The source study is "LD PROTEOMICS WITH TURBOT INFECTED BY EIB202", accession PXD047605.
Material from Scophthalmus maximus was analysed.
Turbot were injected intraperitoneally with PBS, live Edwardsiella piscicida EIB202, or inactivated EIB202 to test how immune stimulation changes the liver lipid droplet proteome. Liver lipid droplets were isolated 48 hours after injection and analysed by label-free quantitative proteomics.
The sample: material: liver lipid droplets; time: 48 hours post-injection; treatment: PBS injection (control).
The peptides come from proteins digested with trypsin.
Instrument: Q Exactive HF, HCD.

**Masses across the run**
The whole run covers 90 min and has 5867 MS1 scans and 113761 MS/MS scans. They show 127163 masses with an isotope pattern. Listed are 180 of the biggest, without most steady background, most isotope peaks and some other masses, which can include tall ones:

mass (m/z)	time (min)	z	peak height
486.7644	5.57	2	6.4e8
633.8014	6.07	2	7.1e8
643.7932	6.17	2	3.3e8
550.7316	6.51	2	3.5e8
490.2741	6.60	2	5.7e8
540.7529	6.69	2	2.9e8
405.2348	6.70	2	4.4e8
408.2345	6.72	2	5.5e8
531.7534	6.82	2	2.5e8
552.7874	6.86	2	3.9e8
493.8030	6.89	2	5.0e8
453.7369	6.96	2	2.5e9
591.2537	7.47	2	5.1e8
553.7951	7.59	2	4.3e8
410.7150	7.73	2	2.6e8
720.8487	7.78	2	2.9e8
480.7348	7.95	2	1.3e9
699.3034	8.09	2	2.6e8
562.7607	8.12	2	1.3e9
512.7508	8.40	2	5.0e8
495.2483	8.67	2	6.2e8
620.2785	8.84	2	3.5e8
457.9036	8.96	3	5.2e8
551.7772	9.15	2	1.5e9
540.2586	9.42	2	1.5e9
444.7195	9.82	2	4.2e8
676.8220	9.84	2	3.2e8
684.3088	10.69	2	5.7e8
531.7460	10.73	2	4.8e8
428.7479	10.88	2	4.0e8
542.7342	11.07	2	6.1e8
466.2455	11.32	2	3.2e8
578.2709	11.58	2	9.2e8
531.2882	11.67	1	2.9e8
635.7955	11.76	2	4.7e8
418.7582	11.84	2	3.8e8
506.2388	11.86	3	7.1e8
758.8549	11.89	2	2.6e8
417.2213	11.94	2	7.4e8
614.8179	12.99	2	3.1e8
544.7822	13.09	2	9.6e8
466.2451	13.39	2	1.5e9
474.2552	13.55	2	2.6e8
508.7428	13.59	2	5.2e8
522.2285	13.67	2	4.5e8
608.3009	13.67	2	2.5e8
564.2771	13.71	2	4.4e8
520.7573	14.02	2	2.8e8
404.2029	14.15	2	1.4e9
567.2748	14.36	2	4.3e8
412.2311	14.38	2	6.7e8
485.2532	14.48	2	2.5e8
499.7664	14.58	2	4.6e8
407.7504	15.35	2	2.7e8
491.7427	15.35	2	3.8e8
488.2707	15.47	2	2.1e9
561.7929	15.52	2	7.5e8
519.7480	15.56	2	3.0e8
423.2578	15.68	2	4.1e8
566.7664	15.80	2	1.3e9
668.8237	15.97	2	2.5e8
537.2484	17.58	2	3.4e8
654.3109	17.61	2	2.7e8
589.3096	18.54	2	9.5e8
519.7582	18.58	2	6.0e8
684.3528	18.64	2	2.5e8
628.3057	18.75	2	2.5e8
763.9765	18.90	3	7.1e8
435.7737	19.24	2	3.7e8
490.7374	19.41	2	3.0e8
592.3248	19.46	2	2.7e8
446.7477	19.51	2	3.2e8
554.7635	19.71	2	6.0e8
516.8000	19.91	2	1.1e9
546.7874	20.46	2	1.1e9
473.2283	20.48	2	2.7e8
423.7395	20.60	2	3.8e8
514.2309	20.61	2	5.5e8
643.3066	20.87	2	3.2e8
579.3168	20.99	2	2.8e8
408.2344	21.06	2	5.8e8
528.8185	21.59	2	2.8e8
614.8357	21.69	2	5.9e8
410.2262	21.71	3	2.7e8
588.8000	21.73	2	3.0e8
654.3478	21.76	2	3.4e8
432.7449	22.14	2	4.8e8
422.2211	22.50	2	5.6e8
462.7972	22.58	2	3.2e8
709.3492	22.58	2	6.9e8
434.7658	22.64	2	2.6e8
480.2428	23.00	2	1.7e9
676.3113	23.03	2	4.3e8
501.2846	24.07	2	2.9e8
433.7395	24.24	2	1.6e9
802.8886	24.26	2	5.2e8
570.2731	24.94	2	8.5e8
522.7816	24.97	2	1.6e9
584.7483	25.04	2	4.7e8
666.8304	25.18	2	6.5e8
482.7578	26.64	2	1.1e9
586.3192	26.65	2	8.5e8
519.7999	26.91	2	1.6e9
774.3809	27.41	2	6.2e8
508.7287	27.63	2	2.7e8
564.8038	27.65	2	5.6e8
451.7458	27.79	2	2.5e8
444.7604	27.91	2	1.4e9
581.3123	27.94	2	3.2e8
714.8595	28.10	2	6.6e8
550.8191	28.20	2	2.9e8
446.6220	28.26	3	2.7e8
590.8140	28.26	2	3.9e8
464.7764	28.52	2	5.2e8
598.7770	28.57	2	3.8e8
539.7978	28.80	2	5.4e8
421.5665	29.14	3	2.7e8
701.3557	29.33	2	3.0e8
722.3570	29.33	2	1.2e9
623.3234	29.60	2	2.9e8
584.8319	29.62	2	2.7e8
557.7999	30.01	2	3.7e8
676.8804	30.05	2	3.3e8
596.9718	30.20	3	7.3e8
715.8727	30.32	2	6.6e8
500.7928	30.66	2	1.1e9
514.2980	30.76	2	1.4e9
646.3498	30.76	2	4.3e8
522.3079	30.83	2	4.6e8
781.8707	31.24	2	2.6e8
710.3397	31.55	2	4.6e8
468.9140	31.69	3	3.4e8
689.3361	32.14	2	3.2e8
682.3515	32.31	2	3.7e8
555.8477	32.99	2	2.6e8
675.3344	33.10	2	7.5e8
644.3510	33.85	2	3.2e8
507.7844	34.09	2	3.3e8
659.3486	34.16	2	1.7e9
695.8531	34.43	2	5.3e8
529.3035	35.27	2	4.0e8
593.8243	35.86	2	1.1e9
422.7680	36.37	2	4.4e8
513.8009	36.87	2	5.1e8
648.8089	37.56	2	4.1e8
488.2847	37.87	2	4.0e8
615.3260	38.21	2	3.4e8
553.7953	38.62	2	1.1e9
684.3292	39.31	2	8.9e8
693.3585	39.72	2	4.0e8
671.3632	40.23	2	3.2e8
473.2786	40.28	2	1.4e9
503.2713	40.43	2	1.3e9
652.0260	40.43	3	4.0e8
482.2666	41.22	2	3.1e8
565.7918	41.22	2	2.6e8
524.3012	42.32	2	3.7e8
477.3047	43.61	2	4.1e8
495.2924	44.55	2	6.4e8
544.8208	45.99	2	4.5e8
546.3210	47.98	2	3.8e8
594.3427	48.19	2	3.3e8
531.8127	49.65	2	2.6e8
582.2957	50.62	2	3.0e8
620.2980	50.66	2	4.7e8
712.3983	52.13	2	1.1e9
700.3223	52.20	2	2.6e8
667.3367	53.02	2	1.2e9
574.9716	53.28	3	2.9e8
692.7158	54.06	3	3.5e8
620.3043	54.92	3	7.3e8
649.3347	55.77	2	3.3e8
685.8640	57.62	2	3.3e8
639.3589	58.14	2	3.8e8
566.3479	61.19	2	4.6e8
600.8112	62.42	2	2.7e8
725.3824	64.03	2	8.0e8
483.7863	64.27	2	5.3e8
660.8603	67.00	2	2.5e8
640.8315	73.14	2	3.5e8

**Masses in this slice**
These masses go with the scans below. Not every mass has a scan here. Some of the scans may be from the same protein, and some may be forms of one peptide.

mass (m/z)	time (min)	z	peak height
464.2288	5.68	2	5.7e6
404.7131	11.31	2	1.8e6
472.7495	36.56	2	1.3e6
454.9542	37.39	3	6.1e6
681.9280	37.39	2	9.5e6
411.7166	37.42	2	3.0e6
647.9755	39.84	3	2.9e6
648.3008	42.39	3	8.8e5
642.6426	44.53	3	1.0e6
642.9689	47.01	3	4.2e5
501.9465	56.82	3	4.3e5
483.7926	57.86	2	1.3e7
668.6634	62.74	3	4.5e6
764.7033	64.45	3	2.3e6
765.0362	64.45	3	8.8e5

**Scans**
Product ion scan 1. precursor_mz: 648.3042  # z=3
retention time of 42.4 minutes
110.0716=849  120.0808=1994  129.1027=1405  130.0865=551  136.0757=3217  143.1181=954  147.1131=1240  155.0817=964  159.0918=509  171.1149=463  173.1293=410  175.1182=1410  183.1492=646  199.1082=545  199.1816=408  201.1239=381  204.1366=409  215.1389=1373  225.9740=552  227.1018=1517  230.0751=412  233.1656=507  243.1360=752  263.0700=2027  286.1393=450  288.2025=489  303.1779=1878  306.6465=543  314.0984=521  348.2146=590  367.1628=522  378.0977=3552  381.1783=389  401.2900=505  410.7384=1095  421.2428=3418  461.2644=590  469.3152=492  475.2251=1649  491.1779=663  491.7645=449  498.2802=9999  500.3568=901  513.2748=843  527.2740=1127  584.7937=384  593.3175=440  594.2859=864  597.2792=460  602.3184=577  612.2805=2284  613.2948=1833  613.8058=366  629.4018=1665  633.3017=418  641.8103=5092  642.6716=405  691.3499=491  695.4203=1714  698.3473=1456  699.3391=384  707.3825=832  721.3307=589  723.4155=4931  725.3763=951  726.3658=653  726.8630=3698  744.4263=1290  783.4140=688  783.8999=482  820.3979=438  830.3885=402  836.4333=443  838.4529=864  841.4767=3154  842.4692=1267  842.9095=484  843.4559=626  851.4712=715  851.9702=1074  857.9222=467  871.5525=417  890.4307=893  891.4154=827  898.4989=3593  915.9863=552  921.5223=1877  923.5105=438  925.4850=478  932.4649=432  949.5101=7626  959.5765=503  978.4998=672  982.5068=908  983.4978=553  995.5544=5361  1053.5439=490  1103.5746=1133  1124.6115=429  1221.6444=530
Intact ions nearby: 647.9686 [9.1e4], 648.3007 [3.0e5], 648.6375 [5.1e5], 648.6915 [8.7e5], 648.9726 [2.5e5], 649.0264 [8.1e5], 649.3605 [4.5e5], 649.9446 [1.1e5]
Marked peaks: 175.1182 y1 +R | 303.1779 y3 +AG | 475.2251 y5 +GN[Deamidated] | 612.2805 y6 +H | 306.6465 y6++ | 725.3763 y7 +L | 838.4529 y8 +L | 925.4850 y9 +S | 982.5068 y10 +G | 491.7645 y10++ | 1053.5439 y11 +A | 527.2740 y11++ | 584.7937 y12++ +D | 613.2948 y13++ +G | 641.8103 y14++ +G | 698.3473 y15++ +L | 726.8630 y16++ +G | 783.4140 y17++ +L | 263.0700 b2 +M[Oxidation]D | 378.0977 b3 +D | 491.1779 b4 +L | 633.3017 y14-NH3++ | 314.0984 b3-CH4SO | 230.0751 int. GGD | 286.1393 int. DLG | 110.0716 H immonium
Peptide: M[Oxidation]DDLGLGGDAGSLLHGN[Deamidated]AGR
Chance of being right: 0.98

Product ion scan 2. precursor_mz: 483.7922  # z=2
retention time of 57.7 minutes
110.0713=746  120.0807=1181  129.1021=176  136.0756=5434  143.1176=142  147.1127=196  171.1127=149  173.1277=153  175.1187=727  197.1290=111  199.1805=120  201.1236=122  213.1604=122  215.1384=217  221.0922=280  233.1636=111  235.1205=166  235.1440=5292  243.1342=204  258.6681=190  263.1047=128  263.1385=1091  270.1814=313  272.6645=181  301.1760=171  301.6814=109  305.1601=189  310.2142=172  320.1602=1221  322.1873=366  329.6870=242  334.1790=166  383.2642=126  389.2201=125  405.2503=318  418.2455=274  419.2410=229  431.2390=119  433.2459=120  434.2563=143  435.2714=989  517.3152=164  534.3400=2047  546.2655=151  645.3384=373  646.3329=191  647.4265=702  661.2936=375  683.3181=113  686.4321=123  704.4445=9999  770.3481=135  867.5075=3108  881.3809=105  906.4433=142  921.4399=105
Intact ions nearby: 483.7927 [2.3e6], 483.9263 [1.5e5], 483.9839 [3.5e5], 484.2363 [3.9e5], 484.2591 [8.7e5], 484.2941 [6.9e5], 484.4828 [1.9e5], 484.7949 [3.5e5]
Marked peaks: 175.1187 y1 +R | 322.1873 y2 +F | 435.2714 y3 +L | 534.3400 y4 +V | 647.4265 y5 +L | 704.4445 y6 +G | 867.5075 y7 +Y | 434.2563 y7++ | 263.1385 b2 +VY | 320.1602 b3 +G | 433.2459 b4 +L | 305.1601 y2-NH3 | 418.2455 y3-NH3 | 517.3152 y4-NH3 | 235.1440 a2 | 405.2503 a4 | 143.1176 int. GL-CO | 171.1127 int. GL | 213.1604 int. LV | 221.0922 int. YG | 270.1814 int. GLV | 383.2642 int. GLVL | 120.0807 F immonium | 136.0756 Y immonium
Peptide: VYGLVLFR
Chance of being right: 0.99

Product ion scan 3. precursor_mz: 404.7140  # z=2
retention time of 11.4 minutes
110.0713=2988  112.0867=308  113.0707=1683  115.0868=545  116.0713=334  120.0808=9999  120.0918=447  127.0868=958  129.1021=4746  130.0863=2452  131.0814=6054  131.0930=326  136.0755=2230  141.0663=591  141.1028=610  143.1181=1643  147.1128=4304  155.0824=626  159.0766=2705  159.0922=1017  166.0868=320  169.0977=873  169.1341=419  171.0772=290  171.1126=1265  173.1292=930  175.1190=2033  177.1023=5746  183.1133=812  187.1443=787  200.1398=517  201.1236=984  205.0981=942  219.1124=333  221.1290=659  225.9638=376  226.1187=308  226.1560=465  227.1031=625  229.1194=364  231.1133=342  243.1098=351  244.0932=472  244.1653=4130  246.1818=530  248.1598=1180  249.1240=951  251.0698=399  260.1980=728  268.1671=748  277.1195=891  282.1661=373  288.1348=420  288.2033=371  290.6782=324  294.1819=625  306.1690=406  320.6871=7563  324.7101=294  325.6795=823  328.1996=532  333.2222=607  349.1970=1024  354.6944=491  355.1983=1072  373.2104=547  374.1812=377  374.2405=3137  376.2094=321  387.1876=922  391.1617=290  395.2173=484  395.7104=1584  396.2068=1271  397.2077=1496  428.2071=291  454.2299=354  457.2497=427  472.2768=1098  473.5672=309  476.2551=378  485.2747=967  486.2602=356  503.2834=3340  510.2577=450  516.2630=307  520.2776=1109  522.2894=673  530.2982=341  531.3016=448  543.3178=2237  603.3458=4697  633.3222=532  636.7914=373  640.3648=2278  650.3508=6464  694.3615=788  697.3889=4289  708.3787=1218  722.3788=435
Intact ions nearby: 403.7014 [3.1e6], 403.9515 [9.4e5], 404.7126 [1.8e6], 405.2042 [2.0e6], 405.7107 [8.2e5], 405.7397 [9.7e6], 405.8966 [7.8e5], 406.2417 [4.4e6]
Marked peaks: 147.1128 y1 +K | 260.1980 y2 +L | 374.2405 y4 +GG | 503.2834 y5 +E | 650.3508 y6 +F | 325.6795 y6++ | 159.0766 b2 +GT | 129.1021 y1-H2O | 130.0863 y1-NH3 | 485.2747 y5-H2O | 486.2602 y5-NH3 | 633.3222 y6-NH3 | 141.0663 b2-H2O | 288.1348 b3-H2O | 131.0814 a2 | 395.7104 p-H2O++ | 244.0932 int. EGG | 391.1617 int. FEGG | 120.0808 F immonium
Peptide: GTFEGGLK
Chance of being right: 0.98

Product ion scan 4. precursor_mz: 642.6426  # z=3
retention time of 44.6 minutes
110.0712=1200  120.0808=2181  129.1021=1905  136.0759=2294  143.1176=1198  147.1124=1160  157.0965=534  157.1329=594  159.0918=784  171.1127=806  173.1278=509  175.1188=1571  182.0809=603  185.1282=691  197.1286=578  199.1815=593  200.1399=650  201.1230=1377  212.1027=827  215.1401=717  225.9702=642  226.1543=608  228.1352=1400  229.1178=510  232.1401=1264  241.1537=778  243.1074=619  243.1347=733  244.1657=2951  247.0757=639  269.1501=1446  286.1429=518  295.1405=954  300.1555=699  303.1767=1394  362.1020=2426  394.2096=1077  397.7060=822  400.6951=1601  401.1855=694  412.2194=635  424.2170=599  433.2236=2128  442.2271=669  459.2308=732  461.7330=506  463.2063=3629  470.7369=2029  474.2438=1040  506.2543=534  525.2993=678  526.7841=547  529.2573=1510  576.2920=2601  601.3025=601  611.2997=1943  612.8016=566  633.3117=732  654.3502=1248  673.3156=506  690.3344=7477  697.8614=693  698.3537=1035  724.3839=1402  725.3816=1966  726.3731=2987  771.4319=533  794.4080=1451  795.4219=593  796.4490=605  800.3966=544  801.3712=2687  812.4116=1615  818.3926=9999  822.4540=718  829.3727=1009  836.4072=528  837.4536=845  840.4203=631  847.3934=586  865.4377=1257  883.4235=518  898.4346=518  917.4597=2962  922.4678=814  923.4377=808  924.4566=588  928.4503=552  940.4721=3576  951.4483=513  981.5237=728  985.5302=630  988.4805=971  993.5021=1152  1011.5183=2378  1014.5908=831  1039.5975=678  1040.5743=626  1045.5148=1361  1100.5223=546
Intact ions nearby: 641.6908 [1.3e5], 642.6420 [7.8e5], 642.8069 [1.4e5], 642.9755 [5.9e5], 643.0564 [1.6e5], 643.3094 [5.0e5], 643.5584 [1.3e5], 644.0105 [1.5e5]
Marked peaks: 175.1188 y1 +R | 232.1401 y2 +G | 303.1767 y3 +A | 474.2438 y5 +GN | 611.2997 y6 +H | 724.3839 y7 +L | 981.5237 y10 +GSL | 526.7841 y11++ +A | 612.8016 y13++ +GD | 697.8614 y15++ +LG | 726.3731 y16++ +G | 840.4203 y18++ +DL | 247.0757 b2 +MD | 362.1020 b3 +D | 110.0712 H immonium
Peptide: MDDLGLGGDAGSLLHGNAGR
Chance of being right: 0.99
Probably co-isolated: NPTVLEASAGAVQNLC[Carbamidomethyl]AGR/3 at m/z 643.33, with 212.1027 b2 | 412.2194 b4 | 463.2063 y4 | 525.2993 b5 | 576.2920 y5 | 690.3344 y6 | 725.3816 b7 | 812.4116 b8 | 818.3926 y7 | 917.4597 y8 | 940.4721 b10 | 1045.5148 y10

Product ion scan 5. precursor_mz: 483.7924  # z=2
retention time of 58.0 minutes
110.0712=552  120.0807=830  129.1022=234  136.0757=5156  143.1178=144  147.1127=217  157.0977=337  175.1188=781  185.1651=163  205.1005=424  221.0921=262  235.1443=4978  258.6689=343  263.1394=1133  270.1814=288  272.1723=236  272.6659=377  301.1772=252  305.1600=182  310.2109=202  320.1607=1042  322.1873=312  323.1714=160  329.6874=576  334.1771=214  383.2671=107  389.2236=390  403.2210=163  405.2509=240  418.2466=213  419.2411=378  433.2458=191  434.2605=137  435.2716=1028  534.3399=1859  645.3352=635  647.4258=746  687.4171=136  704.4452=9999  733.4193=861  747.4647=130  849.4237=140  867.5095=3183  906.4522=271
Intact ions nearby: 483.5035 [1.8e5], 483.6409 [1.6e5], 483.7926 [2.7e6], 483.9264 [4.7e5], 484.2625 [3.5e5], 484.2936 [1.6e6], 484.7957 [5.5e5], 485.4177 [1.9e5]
Same precursor as scan 2 and at about the same time. The peaks in common include that scan's y1, y2, y3, y4, y5, y6, y7 and y7++.
Marked peaks: 175.1188 y1 +R | 322.1873 y2 +F | 435.2716 y3 +L | 534.3399 y4 +V | 647.4258 y5 +L | 704.4452 y6 +G | 867.5095 y7 +Y | 434.2605 y7++ | 263.1394 b2 +VY | 320.1607 b3 +G | 433.2458 b4 +L | 305.1600 y2-NH3 | 418.2466 y3-NH3 | 687.4171 y6-NH3 | 235.1443 a2 | 405.2509 a4 | 221.0921 int. YG | 270.1814 int. GLV | 334.1771 int. YGL | 383.2671 int. GLVL | 120.0807 F immonium | 136.0757 Y immonium
Peptide: VYGLVLFR
Chance of being right: 0.99

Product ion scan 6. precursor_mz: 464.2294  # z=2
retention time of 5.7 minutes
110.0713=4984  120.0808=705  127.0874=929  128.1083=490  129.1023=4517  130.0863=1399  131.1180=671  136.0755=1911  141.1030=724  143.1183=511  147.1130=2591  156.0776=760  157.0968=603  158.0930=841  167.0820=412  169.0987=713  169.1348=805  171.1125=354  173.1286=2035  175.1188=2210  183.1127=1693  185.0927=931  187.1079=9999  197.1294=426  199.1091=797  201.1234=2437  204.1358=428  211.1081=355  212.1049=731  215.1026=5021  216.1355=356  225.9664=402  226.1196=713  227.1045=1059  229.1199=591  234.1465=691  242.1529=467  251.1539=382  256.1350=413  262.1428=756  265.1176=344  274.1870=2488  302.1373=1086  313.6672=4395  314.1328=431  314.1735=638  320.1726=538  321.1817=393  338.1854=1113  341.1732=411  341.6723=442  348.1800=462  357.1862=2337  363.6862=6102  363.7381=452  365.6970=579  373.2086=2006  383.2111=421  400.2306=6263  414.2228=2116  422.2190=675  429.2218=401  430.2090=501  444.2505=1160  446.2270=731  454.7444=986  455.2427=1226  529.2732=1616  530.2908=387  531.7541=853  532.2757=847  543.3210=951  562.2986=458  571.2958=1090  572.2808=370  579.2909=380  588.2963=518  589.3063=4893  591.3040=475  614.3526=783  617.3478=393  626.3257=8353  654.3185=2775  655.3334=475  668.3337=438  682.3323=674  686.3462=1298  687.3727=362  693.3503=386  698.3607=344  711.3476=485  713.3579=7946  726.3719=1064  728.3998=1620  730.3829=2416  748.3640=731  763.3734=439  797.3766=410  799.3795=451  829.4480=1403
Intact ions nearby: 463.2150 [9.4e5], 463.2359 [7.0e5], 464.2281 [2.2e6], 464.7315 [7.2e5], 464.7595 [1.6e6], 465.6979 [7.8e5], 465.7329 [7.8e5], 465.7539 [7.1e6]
Marked peaks: 175.1188 y1 +R | 400.2306 y3 +PQ | 529.2732 y4 +E | 626.3257 y5 +P | 313.6672 y5++ | 713.3579 y6 +S | 357.1862 y6++ | 215.1026 b2 +DV | 302.1373 b3 +S | 158.0930 y1-NH3 | 256.1350 y4-H2O++ | 348.1800 y6-H2O++ | 187.1079 a2 | 314.1328 int. SPE
Peptide: DVSPEPQR
Chance of being right: 0.70

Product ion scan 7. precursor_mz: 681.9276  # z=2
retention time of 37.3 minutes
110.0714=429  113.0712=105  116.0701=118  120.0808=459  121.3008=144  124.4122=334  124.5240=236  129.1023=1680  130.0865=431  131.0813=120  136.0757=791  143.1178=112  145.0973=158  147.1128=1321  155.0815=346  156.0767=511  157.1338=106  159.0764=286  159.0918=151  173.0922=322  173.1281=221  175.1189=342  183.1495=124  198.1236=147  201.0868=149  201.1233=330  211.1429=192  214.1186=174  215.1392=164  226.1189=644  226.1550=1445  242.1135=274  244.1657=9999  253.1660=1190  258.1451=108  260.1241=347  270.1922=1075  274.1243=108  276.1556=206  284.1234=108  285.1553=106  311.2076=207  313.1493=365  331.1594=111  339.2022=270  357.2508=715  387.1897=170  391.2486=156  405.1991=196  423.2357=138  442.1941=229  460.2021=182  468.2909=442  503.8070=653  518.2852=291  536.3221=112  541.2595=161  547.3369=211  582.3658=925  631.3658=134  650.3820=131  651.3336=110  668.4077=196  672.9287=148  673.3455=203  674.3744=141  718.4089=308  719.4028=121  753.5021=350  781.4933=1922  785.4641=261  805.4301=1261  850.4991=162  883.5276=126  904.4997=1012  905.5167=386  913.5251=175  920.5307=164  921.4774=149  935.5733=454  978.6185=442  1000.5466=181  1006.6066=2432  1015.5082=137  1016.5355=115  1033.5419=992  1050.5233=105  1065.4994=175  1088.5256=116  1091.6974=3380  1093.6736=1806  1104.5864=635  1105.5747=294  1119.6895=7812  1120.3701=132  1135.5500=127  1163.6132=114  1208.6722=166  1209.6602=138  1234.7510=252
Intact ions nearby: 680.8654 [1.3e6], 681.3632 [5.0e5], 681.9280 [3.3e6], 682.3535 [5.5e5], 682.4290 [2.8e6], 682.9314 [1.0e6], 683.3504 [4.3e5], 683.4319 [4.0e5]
Marked peaks: 147.1128 y1 +K | 244.1657 y2 +P | 357.2508 y3 +L | 582.3658 y6 +PGA | 883.5276 y9 +TSL | 1093.6736 y11 +PI | 547.3369 y11++ | 270.1922 b2 +IR | 668.4077 b6 | 781.4933 b7 +L | 391.2486 b7++ | 935.5733 b9 +PG | 468.2909 b9++ | 1006.6066 b10 +A | 503.8070 b10++ | 1119.6895 b11 +L | 129.1023 y1-H2O | 130.0865 y1-NH3 | 226.1550 y2-H2O | 253.1660 b2-NH3 | 753.5021 a7 | 978.6185 a10 | 1091.6974 a11 | 672.9287 p-H2O++ | 155.0815 int. PG | 173.1281 int. SL-CO | 183.1495 int. PI-CO | 201.1233 int. SL | 211.1429 int. PI | 215.1392 int. IT | 226.1189 int. PGA | 339.2022 int. LPGA
Peptide: IRPITSLPGALPK
Chance of being right: 0.99
Probably co-isolated: TGTAEVSSILEEK/2 at m/z 682.35, with 159.0764 b2 | 260.1241 b3 | 276.1556 y2 | 331.1594 b4 | 405.1991 y3 | 460.2021 b5 | 518.2852 y4 | 631.3658 y5 | 805.4301 y7 | 904.4997 y8 | 1033.5419 y9 | 1104.5864 y10

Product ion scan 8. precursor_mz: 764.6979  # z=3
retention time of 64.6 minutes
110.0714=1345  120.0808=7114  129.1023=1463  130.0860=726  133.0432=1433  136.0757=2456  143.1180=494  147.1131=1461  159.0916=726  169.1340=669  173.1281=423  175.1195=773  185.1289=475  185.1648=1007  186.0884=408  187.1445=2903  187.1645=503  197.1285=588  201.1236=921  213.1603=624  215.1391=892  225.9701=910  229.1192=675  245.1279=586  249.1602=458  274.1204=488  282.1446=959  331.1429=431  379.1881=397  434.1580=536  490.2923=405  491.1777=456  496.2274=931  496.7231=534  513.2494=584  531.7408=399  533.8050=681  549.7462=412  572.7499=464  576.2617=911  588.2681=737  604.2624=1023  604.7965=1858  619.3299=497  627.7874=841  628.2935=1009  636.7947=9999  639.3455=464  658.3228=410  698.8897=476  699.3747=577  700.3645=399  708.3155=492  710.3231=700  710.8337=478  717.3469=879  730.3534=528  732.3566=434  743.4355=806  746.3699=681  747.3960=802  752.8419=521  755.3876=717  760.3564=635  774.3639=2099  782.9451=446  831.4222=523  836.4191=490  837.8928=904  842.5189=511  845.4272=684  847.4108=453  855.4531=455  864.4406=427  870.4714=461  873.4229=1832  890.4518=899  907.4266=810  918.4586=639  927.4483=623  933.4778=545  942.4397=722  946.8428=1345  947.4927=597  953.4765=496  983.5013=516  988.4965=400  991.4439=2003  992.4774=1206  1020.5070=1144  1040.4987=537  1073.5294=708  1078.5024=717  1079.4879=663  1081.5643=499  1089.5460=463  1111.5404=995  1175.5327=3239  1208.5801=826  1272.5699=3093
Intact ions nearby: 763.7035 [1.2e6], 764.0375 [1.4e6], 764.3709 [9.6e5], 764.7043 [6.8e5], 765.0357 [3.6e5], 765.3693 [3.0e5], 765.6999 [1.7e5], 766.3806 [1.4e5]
Marked peaks: 147.1131 y1 +K | 708.3155 y5 | 991.4439 y7 +PW | 496.2274 y7++ | 1175.5327 y9 +PS | 588.2681 y9++ | 1272.5699 y10 +P | 636.7947 y10++ | 710.3231 y11++ +F | 331.1429 b3 +LGC[Carbamidomethyl] | 491.1777 b4 +C[Carbamidomethyl] | 604.2624 b5 +I | 717.3469 b6 +I | 774.3639 b7 +G | 873.4229 b8 +V | 1020.5070 b9 +F | 129.1023 y1-H2O | 130.0860 y1-NH3 | 576.2617 y4-H2O | 927.4483 y7-CH4SO | 1111.5404 y9-CH4SO | 1208.5801 y10-CH4SO | 604.7965 y10-CH4SO++ | 627.7874 y10-H2O++ | 628.2935 y10-NH3++ | 143.1180 a2 | 746.3699 a7 | 245.1279 int. FP | 274.1204 int. C[Carbamidomethyl]I | 282.1446 int. PPS | 110.0714 H immonium | 120.0808 F immonium | 133.0432 C(cam) immonium | 136.0757 Y immonium | 159.0916 W immonium
Peptide: LGC[Carbamidomethyl]C[Carbamidomethyl]IIGVFPPSPWNM[Oxidation]YHK
Chance of being right: 0.99

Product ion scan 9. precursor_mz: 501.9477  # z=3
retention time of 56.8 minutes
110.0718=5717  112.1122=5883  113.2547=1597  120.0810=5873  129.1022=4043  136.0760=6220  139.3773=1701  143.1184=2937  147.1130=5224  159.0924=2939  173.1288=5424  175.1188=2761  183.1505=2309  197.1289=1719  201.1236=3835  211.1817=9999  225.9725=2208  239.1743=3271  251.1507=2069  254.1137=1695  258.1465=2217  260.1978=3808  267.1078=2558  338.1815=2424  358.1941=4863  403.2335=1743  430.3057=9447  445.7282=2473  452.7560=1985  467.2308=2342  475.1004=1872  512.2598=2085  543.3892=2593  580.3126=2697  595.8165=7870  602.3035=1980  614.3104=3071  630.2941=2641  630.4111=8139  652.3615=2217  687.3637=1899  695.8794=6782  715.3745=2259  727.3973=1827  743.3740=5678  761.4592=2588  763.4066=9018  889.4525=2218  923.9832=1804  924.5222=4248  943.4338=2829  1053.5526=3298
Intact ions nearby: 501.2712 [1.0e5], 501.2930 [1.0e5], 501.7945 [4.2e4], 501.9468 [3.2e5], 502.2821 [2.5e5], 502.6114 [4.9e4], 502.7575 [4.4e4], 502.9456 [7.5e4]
Marked peaks: 147.1130 y1 +K | 260.1978 y2 +L | 430.3057 y4 +GL | 543.3892 y5 +I | 630.4111 y6 +S | 761.4592 y7 +M | 924.5222 y8 +Y | 1053.5526 y9 +E | 595.8165 y10++ +H | 652.3615 y11++ +L | 695.8794 y12++ +S | 201.1236 b2 +LS | 580.3126 b5 +LHE | 743.3740 b6 +Y | 129.1022 y1-H2O | 687.3637 y12-NH3++ | 943.4338 b8-H2O | 173.1288 a2 | 715.3745 a6 | 251.1507 int. LH | 258.1465 int. SIG | 267.1078 int. HE | 338.1815 int. SLH | 110.0718 H immonium | 136.0760 Y immonium
Peptide: LSLHEYMSIGLLK
Chance of being right: 0.99

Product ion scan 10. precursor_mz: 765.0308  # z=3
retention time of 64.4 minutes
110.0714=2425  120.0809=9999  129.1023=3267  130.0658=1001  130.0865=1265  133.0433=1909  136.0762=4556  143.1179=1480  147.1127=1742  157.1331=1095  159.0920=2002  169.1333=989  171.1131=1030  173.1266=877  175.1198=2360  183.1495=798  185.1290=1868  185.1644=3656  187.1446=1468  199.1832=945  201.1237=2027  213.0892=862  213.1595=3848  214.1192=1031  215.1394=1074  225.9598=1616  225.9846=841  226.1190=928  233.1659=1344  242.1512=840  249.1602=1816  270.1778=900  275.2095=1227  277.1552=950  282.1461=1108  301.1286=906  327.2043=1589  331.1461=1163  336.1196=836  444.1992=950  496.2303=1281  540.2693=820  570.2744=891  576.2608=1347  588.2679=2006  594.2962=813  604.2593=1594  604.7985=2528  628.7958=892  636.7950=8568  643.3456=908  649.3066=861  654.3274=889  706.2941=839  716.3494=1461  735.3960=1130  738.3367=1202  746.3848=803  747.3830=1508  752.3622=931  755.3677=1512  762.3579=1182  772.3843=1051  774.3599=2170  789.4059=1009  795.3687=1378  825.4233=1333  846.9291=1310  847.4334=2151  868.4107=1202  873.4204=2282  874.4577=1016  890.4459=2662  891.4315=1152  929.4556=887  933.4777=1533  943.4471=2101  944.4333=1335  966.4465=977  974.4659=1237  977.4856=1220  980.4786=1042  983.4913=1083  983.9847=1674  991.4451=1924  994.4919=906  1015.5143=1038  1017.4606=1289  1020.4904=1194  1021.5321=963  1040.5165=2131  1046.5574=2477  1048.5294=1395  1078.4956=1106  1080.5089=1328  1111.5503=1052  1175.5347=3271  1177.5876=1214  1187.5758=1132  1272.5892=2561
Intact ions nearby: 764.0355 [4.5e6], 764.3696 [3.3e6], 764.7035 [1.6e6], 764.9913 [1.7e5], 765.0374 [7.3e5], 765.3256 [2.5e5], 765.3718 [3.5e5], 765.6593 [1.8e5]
Marked peaks: 147.1127 y1 +K | 991.4451 y7 | 496.2303 y7++ | 1078.4956 y8 +S | 1175.5347 y9 +P | 588.2679 y9++ | 1272.5892 y10 +P | 636.7950 y10++ | 171.1131 b2 +LG | 331.1461 b3 +C[Carbamidomethyl] | 604.2593 b5 +C[Carbamidomethyl]I | 774.3599 b7 +IG | 873.4204 b8 +V | 1020.4904 b9 +F | 129.1023 y1-H2O | 130.0865 y1-NH3 | 576.2608 y4-H2O | 604.7985 y10-CH4SO++ | 143.1179 a2 | 282.1461 int. PPS | 110.0714 H immonium | 120.0809 F immonium | 133.0433 C(cam) immonium | 136.0762 Y immonium | 159.0920 W immonium
Peptide: LGC[Carbamidomethyl]C[Carbamidomethyl]IIGVFPPSPWNM[Oxidation]YHK at M+1
Chance of being right: 0.95

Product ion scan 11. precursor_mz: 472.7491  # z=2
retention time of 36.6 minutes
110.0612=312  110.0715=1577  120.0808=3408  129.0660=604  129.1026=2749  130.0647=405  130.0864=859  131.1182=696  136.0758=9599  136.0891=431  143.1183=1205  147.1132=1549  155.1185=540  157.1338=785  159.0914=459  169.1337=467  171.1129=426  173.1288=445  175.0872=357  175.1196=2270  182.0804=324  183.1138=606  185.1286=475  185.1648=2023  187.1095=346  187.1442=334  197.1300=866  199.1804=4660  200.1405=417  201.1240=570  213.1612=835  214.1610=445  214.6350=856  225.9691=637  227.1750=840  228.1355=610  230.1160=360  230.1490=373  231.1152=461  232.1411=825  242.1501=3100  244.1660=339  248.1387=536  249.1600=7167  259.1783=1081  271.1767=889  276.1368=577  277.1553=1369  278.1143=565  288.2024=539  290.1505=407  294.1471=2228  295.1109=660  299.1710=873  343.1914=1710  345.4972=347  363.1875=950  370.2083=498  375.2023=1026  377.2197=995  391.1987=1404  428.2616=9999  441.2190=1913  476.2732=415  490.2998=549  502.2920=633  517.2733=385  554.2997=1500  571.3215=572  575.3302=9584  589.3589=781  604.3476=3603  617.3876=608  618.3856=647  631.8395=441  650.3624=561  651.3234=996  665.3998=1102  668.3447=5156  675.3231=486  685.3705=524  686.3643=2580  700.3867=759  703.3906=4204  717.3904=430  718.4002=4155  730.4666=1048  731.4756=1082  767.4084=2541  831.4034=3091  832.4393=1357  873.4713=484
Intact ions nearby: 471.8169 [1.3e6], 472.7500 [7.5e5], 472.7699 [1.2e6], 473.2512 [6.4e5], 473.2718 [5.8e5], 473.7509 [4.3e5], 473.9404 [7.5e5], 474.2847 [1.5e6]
Marked peaks: 147.1132 y1 +K | 294.1471 y2 +M[Oxidation] | 441.2190 y3 +F | 554.2997 y4 +L | 668.3447 y5 +N | 831.4034 y6 +Y | 277.1553 b2 +LY | 391.1987 b3 +N | 129.1026 y1-H2O | 130.0864 y1-NH3 | 230.1490 y2-CH4SO | 276.1368 y2-H2O | 377.2197 y3-CH4SO | 490.2998 y4-CH4SO | 604.3476 y5-CH4SO | 651.3234 y5-NH3 | 767.4084 y6-CH4SO | 249.1600 a2 | 375.2023 int. NLF | 120.0808 F immonium | 136.0758 Y immonium
Peptide: LYNLFM[Oxidation]K
Chance of being right: 0.99

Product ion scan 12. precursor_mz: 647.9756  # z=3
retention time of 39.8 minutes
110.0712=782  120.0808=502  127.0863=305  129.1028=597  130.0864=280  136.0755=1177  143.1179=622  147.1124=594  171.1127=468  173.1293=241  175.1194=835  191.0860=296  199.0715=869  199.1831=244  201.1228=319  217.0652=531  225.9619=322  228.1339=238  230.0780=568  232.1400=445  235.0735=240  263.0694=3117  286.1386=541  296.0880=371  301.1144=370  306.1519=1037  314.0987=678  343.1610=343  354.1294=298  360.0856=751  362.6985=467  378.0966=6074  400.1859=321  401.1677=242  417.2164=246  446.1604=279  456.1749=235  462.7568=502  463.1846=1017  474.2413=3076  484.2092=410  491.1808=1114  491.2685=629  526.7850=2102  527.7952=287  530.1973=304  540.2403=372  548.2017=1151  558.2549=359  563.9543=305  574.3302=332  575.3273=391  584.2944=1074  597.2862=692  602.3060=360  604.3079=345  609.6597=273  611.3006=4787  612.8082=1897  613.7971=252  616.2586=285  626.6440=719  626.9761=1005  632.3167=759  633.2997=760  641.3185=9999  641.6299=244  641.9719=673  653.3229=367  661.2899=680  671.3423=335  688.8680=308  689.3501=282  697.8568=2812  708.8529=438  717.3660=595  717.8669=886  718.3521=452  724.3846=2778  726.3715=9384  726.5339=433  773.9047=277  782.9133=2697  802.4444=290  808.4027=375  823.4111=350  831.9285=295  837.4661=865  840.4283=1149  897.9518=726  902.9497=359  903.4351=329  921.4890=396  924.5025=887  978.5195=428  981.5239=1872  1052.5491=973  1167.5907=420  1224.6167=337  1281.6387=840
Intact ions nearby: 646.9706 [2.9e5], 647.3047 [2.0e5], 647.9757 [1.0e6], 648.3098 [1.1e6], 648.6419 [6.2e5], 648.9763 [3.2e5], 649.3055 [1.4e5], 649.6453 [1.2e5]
Relative to scan 1, the neutral mass is about 0.99 Da lighter. Recurring here: scan 1's b2, b3, b4 and y1. Moved by the same mass, divided by the ion's charge: that scan's y5 to 474.2413, y6 to 611.3006, y6++ to 306.1519, y7 to 724.3846, y8 to 837.4661.
Marked peaks: 175.1194 y1 +R | 232.1400 y2 +G | 417.2164 y4 +NA | 474.2413 y5 +G | 611.3006 y6 +H | 306.1519 y6++ | 724.3846 y7 +L | 362.6985 y7++ | 837.4661 y8 +L | 924.5025 y9 +S | 462.7568 y9++ | 981.5239 y10 +G | 491.2685 y10++ | 1052.5491 y11 +A | 526.7850 y11++ | 1167.5907 y12 +D | 584.2944 y12++ | 1224.6167 y13 +G | 612.8082 y13++ | 1281.6387 y14 +G | 641.3185 y14++ | 697.8568 y15++ +L | 726.3715 y16++ +G | 782.9133 y17++ +L | 840.4283 y18++ +D | 897.9518 y19++ +D | 263.0694 b2 +M[Oxidation]D | 378.0966 b3 +D | 491.1808 b4 +L | 548.2017 b5 +G | 661.2899 b6 +L | 632.3167 y14-H2O++ | 689.3501 y15-NH3++ | 717.3660 y16-H2O++ | 717.8669 y16-NH3++ | 773.9047 y17-H2O++ | 199.0715 b2-CH4SO | 314.0987 b3-CH4SO | 360.0856 b3-H2O | 530.1973 b5-H2O | 597.2862 b6-CH4SO | 235.0735 a2 | 463.1846 a4 | 626.6440 p-CH4SO+++ | 641.9719 p-H2O+++ | 143.1179 int. LG-CO | 171.1127 int. LG | 173.1293 int. SL-CO | 201.1228 int. SL | 228.1339 int. GLG | 230.0780 int. GGD | 286.1386 int. DLG | 301.1144 int. GGDA | 343.1610 int. LGGD | 401.1677 int. DDLG | 110.0712 H immonium | 626.9761 p-CH4SO+++ isotope
Peptide: M[Oxidation]DDLGLGGDAGSLLHGNAGR
Chance of being right: 0.99

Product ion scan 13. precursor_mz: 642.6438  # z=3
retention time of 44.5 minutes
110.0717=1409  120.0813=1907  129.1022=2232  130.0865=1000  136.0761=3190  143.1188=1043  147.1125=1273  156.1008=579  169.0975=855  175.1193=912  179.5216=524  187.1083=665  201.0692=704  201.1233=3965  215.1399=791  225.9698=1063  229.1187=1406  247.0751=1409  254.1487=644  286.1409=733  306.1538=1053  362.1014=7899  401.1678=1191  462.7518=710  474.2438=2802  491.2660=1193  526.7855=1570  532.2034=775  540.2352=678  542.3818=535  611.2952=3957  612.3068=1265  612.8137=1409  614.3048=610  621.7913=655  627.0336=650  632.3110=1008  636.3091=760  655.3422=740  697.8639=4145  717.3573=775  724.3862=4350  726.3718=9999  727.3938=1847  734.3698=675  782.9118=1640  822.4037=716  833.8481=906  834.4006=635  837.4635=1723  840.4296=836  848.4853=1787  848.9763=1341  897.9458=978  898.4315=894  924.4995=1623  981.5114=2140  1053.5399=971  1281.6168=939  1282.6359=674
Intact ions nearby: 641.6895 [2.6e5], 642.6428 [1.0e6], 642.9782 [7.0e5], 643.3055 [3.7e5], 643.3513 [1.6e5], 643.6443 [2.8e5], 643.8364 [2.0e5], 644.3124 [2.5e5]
The same precursor as scan 4 and at about the same time. The peaks in common include that scan's y6, y7, y10, y11++, y13++, y15++, y16++ and y18++.
Marked peaks: 175.1193 y1 +R | 474.2438 y5 | 611.2952 y6 +H | 306.1538 y6++ | 724.3862 y7 +L | 837.4635 y8 +L | 924.4995 y9 +S | 462.7518 y9++ | 981.5114 y10 +G | 491.2660 y10++ | 526.7855 y11++ +A | 612.8137 y13++ +GD | 1281.6168 y14 +G | 697.8639 y15++ +L | 726.3718 y16++ +G | 782.9118 y17++ +L | 840.4296 y18++ +D | 897.9458 y19++ +D | 247.0751 b2 +MD | 362.1014 b3 +D | 532.2034 b5 +LG | 632.3110 y14-H2O++ | 717.3573 y16-H2O++ | 201.1233 int. SL | 229.1187 int. DL | 286.1409 int. DLG | 401.1678 int. DDLG | 110.0717 H immonium
Peptide: MDDLGLGGDAGSLLHGNAGR
Chance of being right: 0.99

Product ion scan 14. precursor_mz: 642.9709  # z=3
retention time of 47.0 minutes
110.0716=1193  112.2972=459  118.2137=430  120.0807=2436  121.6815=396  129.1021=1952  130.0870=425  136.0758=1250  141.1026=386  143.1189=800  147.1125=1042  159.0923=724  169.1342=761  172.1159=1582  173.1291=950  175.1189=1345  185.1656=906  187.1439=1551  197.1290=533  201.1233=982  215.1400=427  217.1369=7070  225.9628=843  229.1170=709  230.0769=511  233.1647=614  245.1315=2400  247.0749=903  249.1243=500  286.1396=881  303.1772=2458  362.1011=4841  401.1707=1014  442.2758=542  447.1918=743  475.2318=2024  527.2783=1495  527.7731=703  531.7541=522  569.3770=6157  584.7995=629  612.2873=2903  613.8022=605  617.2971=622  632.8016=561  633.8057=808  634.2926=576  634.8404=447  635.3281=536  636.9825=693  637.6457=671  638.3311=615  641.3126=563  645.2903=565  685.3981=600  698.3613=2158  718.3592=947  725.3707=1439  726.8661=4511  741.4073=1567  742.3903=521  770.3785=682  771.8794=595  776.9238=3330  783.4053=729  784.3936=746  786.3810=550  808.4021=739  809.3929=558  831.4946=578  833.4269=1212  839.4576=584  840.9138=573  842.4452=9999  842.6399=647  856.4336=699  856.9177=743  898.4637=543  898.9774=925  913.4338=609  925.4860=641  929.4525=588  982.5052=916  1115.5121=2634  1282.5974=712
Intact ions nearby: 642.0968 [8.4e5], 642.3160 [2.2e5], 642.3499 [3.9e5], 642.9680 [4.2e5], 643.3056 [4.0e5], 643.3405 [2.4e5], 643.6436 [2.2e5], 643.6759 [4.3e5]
Relative to scan 13, the neutral mass is about 0.98 Da heavier. Recurring here: that scan's b2, b3 and y1. Shifted by that mass: that scan's y5 to 475.2318, y6 to 612.2873, y7 to 725.3707, y9 to 925.4860, y10 to 982.5052.
Marked peaks: 175.1189 y1 +R | 303.1772 y3 +AG | 475.2318 y5 +GN[Deamidated] | 612.2873 y6 +H | 725.3707 y7 +L | 925.4860 y9 +SL | 982.5052 y10 +G | 527.2783 y11++ +A | 584.7995 y12++ +D | 1282.5974 y14 +GG | 698.3613 y15++ +L | 726.8661 y16++ +G | 783.4053 y17++ +L | 840.9138 y18++ +D | 247.0749 b2 +MD | 362.1011 b3 +D | 645.2903 b6 +LGL | 632.8016 y14-H2O++ | 718.3592 y16-NH3++ | 617.2971 a6 | 230.0769 int. GGD | 286.1396 int. DLG | 110.0716 H immonium
Peptide: MDDLGLGGDAGSLLHGN[Deamidated]AGR
Chance of being right: 0.98

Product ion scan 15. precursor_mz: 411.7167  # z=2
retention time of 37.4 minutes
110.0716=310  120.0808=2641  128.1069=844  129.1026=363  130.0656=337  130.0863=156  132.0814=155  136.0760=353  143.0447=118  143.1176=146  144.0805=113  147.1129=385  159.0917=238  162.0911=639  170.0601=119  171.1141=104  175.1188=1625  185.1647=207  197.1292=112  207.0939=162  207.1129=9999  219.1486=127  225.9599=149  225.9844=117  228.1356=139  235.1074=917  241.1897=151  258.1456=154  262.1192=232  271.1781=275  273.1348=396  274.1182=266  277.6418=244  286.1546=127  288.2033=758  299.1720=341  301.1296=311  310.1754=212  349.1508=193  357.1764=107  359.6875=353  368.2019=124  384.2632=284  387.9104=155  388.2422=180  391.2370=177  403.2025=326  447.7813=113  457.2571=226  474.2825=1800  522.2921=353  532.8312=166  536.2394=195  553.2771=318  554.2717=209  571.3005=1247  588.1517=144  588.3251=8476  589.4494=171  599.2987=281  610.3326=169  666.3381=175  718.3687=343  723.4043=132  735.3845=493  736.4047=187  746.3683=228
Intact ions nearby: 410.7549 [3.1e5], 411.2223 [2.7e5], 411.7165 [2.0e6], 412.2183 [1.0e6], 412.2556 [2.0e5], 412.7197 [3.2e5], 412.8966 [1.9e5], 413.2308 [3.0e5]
Marked peaks: nothing assigned
Peptide: no reliable match

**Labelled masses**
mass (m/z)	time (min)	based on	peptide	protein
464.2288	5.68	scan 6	DVSPEPQR (uncertain)	Superoxide dismutase [Cu-Zn] (A0A2U9BN61), if the peptide is right
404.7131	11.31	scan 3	GTFEGGLK	SUCLA2
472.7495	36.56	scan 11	LYNLFM[Oxidation]K	SUCLA2
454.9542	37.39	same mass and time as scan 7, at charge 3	IRPITSLPGALPK	Superoxide dismutase [Cu-Zn] (A0A2U9BN61)
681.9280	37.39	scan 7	IRPITSLPGALPK	Superoxide dismutase [Cu-Zn] (A0A2U9BN61)
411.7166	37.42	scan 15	not assigned	-
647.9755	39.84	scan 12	M[Oxidation]DDLGLGGDAGSLLHGNAGR	Superoxide dismutase [Cu-Zn] (A0A2U9BN61)
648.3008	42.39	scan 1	M[Oxidation]DDLGLGGDAGSLLHGN[Deamidated]AGR	Superoxide dismutase [Cu-Zn] (A0A2U9BN61)
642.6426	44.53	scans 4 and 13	MDDLGLGGDAGSLLHGNAGR	Superoxide dismutase [Cu-Zn] (A0A2U9BN61)
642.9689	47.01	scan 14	MDDLGLGGDAGSLLHGN[Deamidated]AGR	Superoxide dismutase [Cu-Zn] (A0A2U9BN61)
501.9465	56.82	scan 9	LSLHEYMSIGLLK	SUCLA2
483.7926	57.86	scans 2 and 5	VYGLVLFR	Superoxide dismutase [Cu-Zn] (A0A2U9BN61)
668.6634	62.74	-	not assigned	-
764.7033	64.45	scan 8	LGC[Carbamidomethyl]C[Carbamidomethyl]IIGVFPPSPWNM[Oxidation]YHK	Superoxide dismutase [Cu-Zn] (A0A2U9BN61)
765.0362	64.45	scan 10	LGC[Carbamidomethyl]C[Carbamidomethyl]IIGVFPPSPWNM[Oxidation]YHK at M+1	Superoxide dismutase [Cu-Zn] (A0A2U9BN61)

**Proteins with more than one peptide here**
- Scans 1, 2, 4, 5, 7, 8, 10, 12, 13 and 14: 4 peptides of Superoxide dismutase [Cu-Zn] (SMAX5B_011439, A0A2U9BN61). These scans cover residues 52-72, 171-190 and 192-210 of its 219 residues. Scan 6 may belong here too.
- Scans 3, 9 and 11: 3 peptides of Succinate--CoA ligase [ADP-forming] subunit beta, mitochondrial (SUCLA2, A0A8D3AE40). These scans cover residues 90-102, 146-153 and 280-286 of its 500 residues.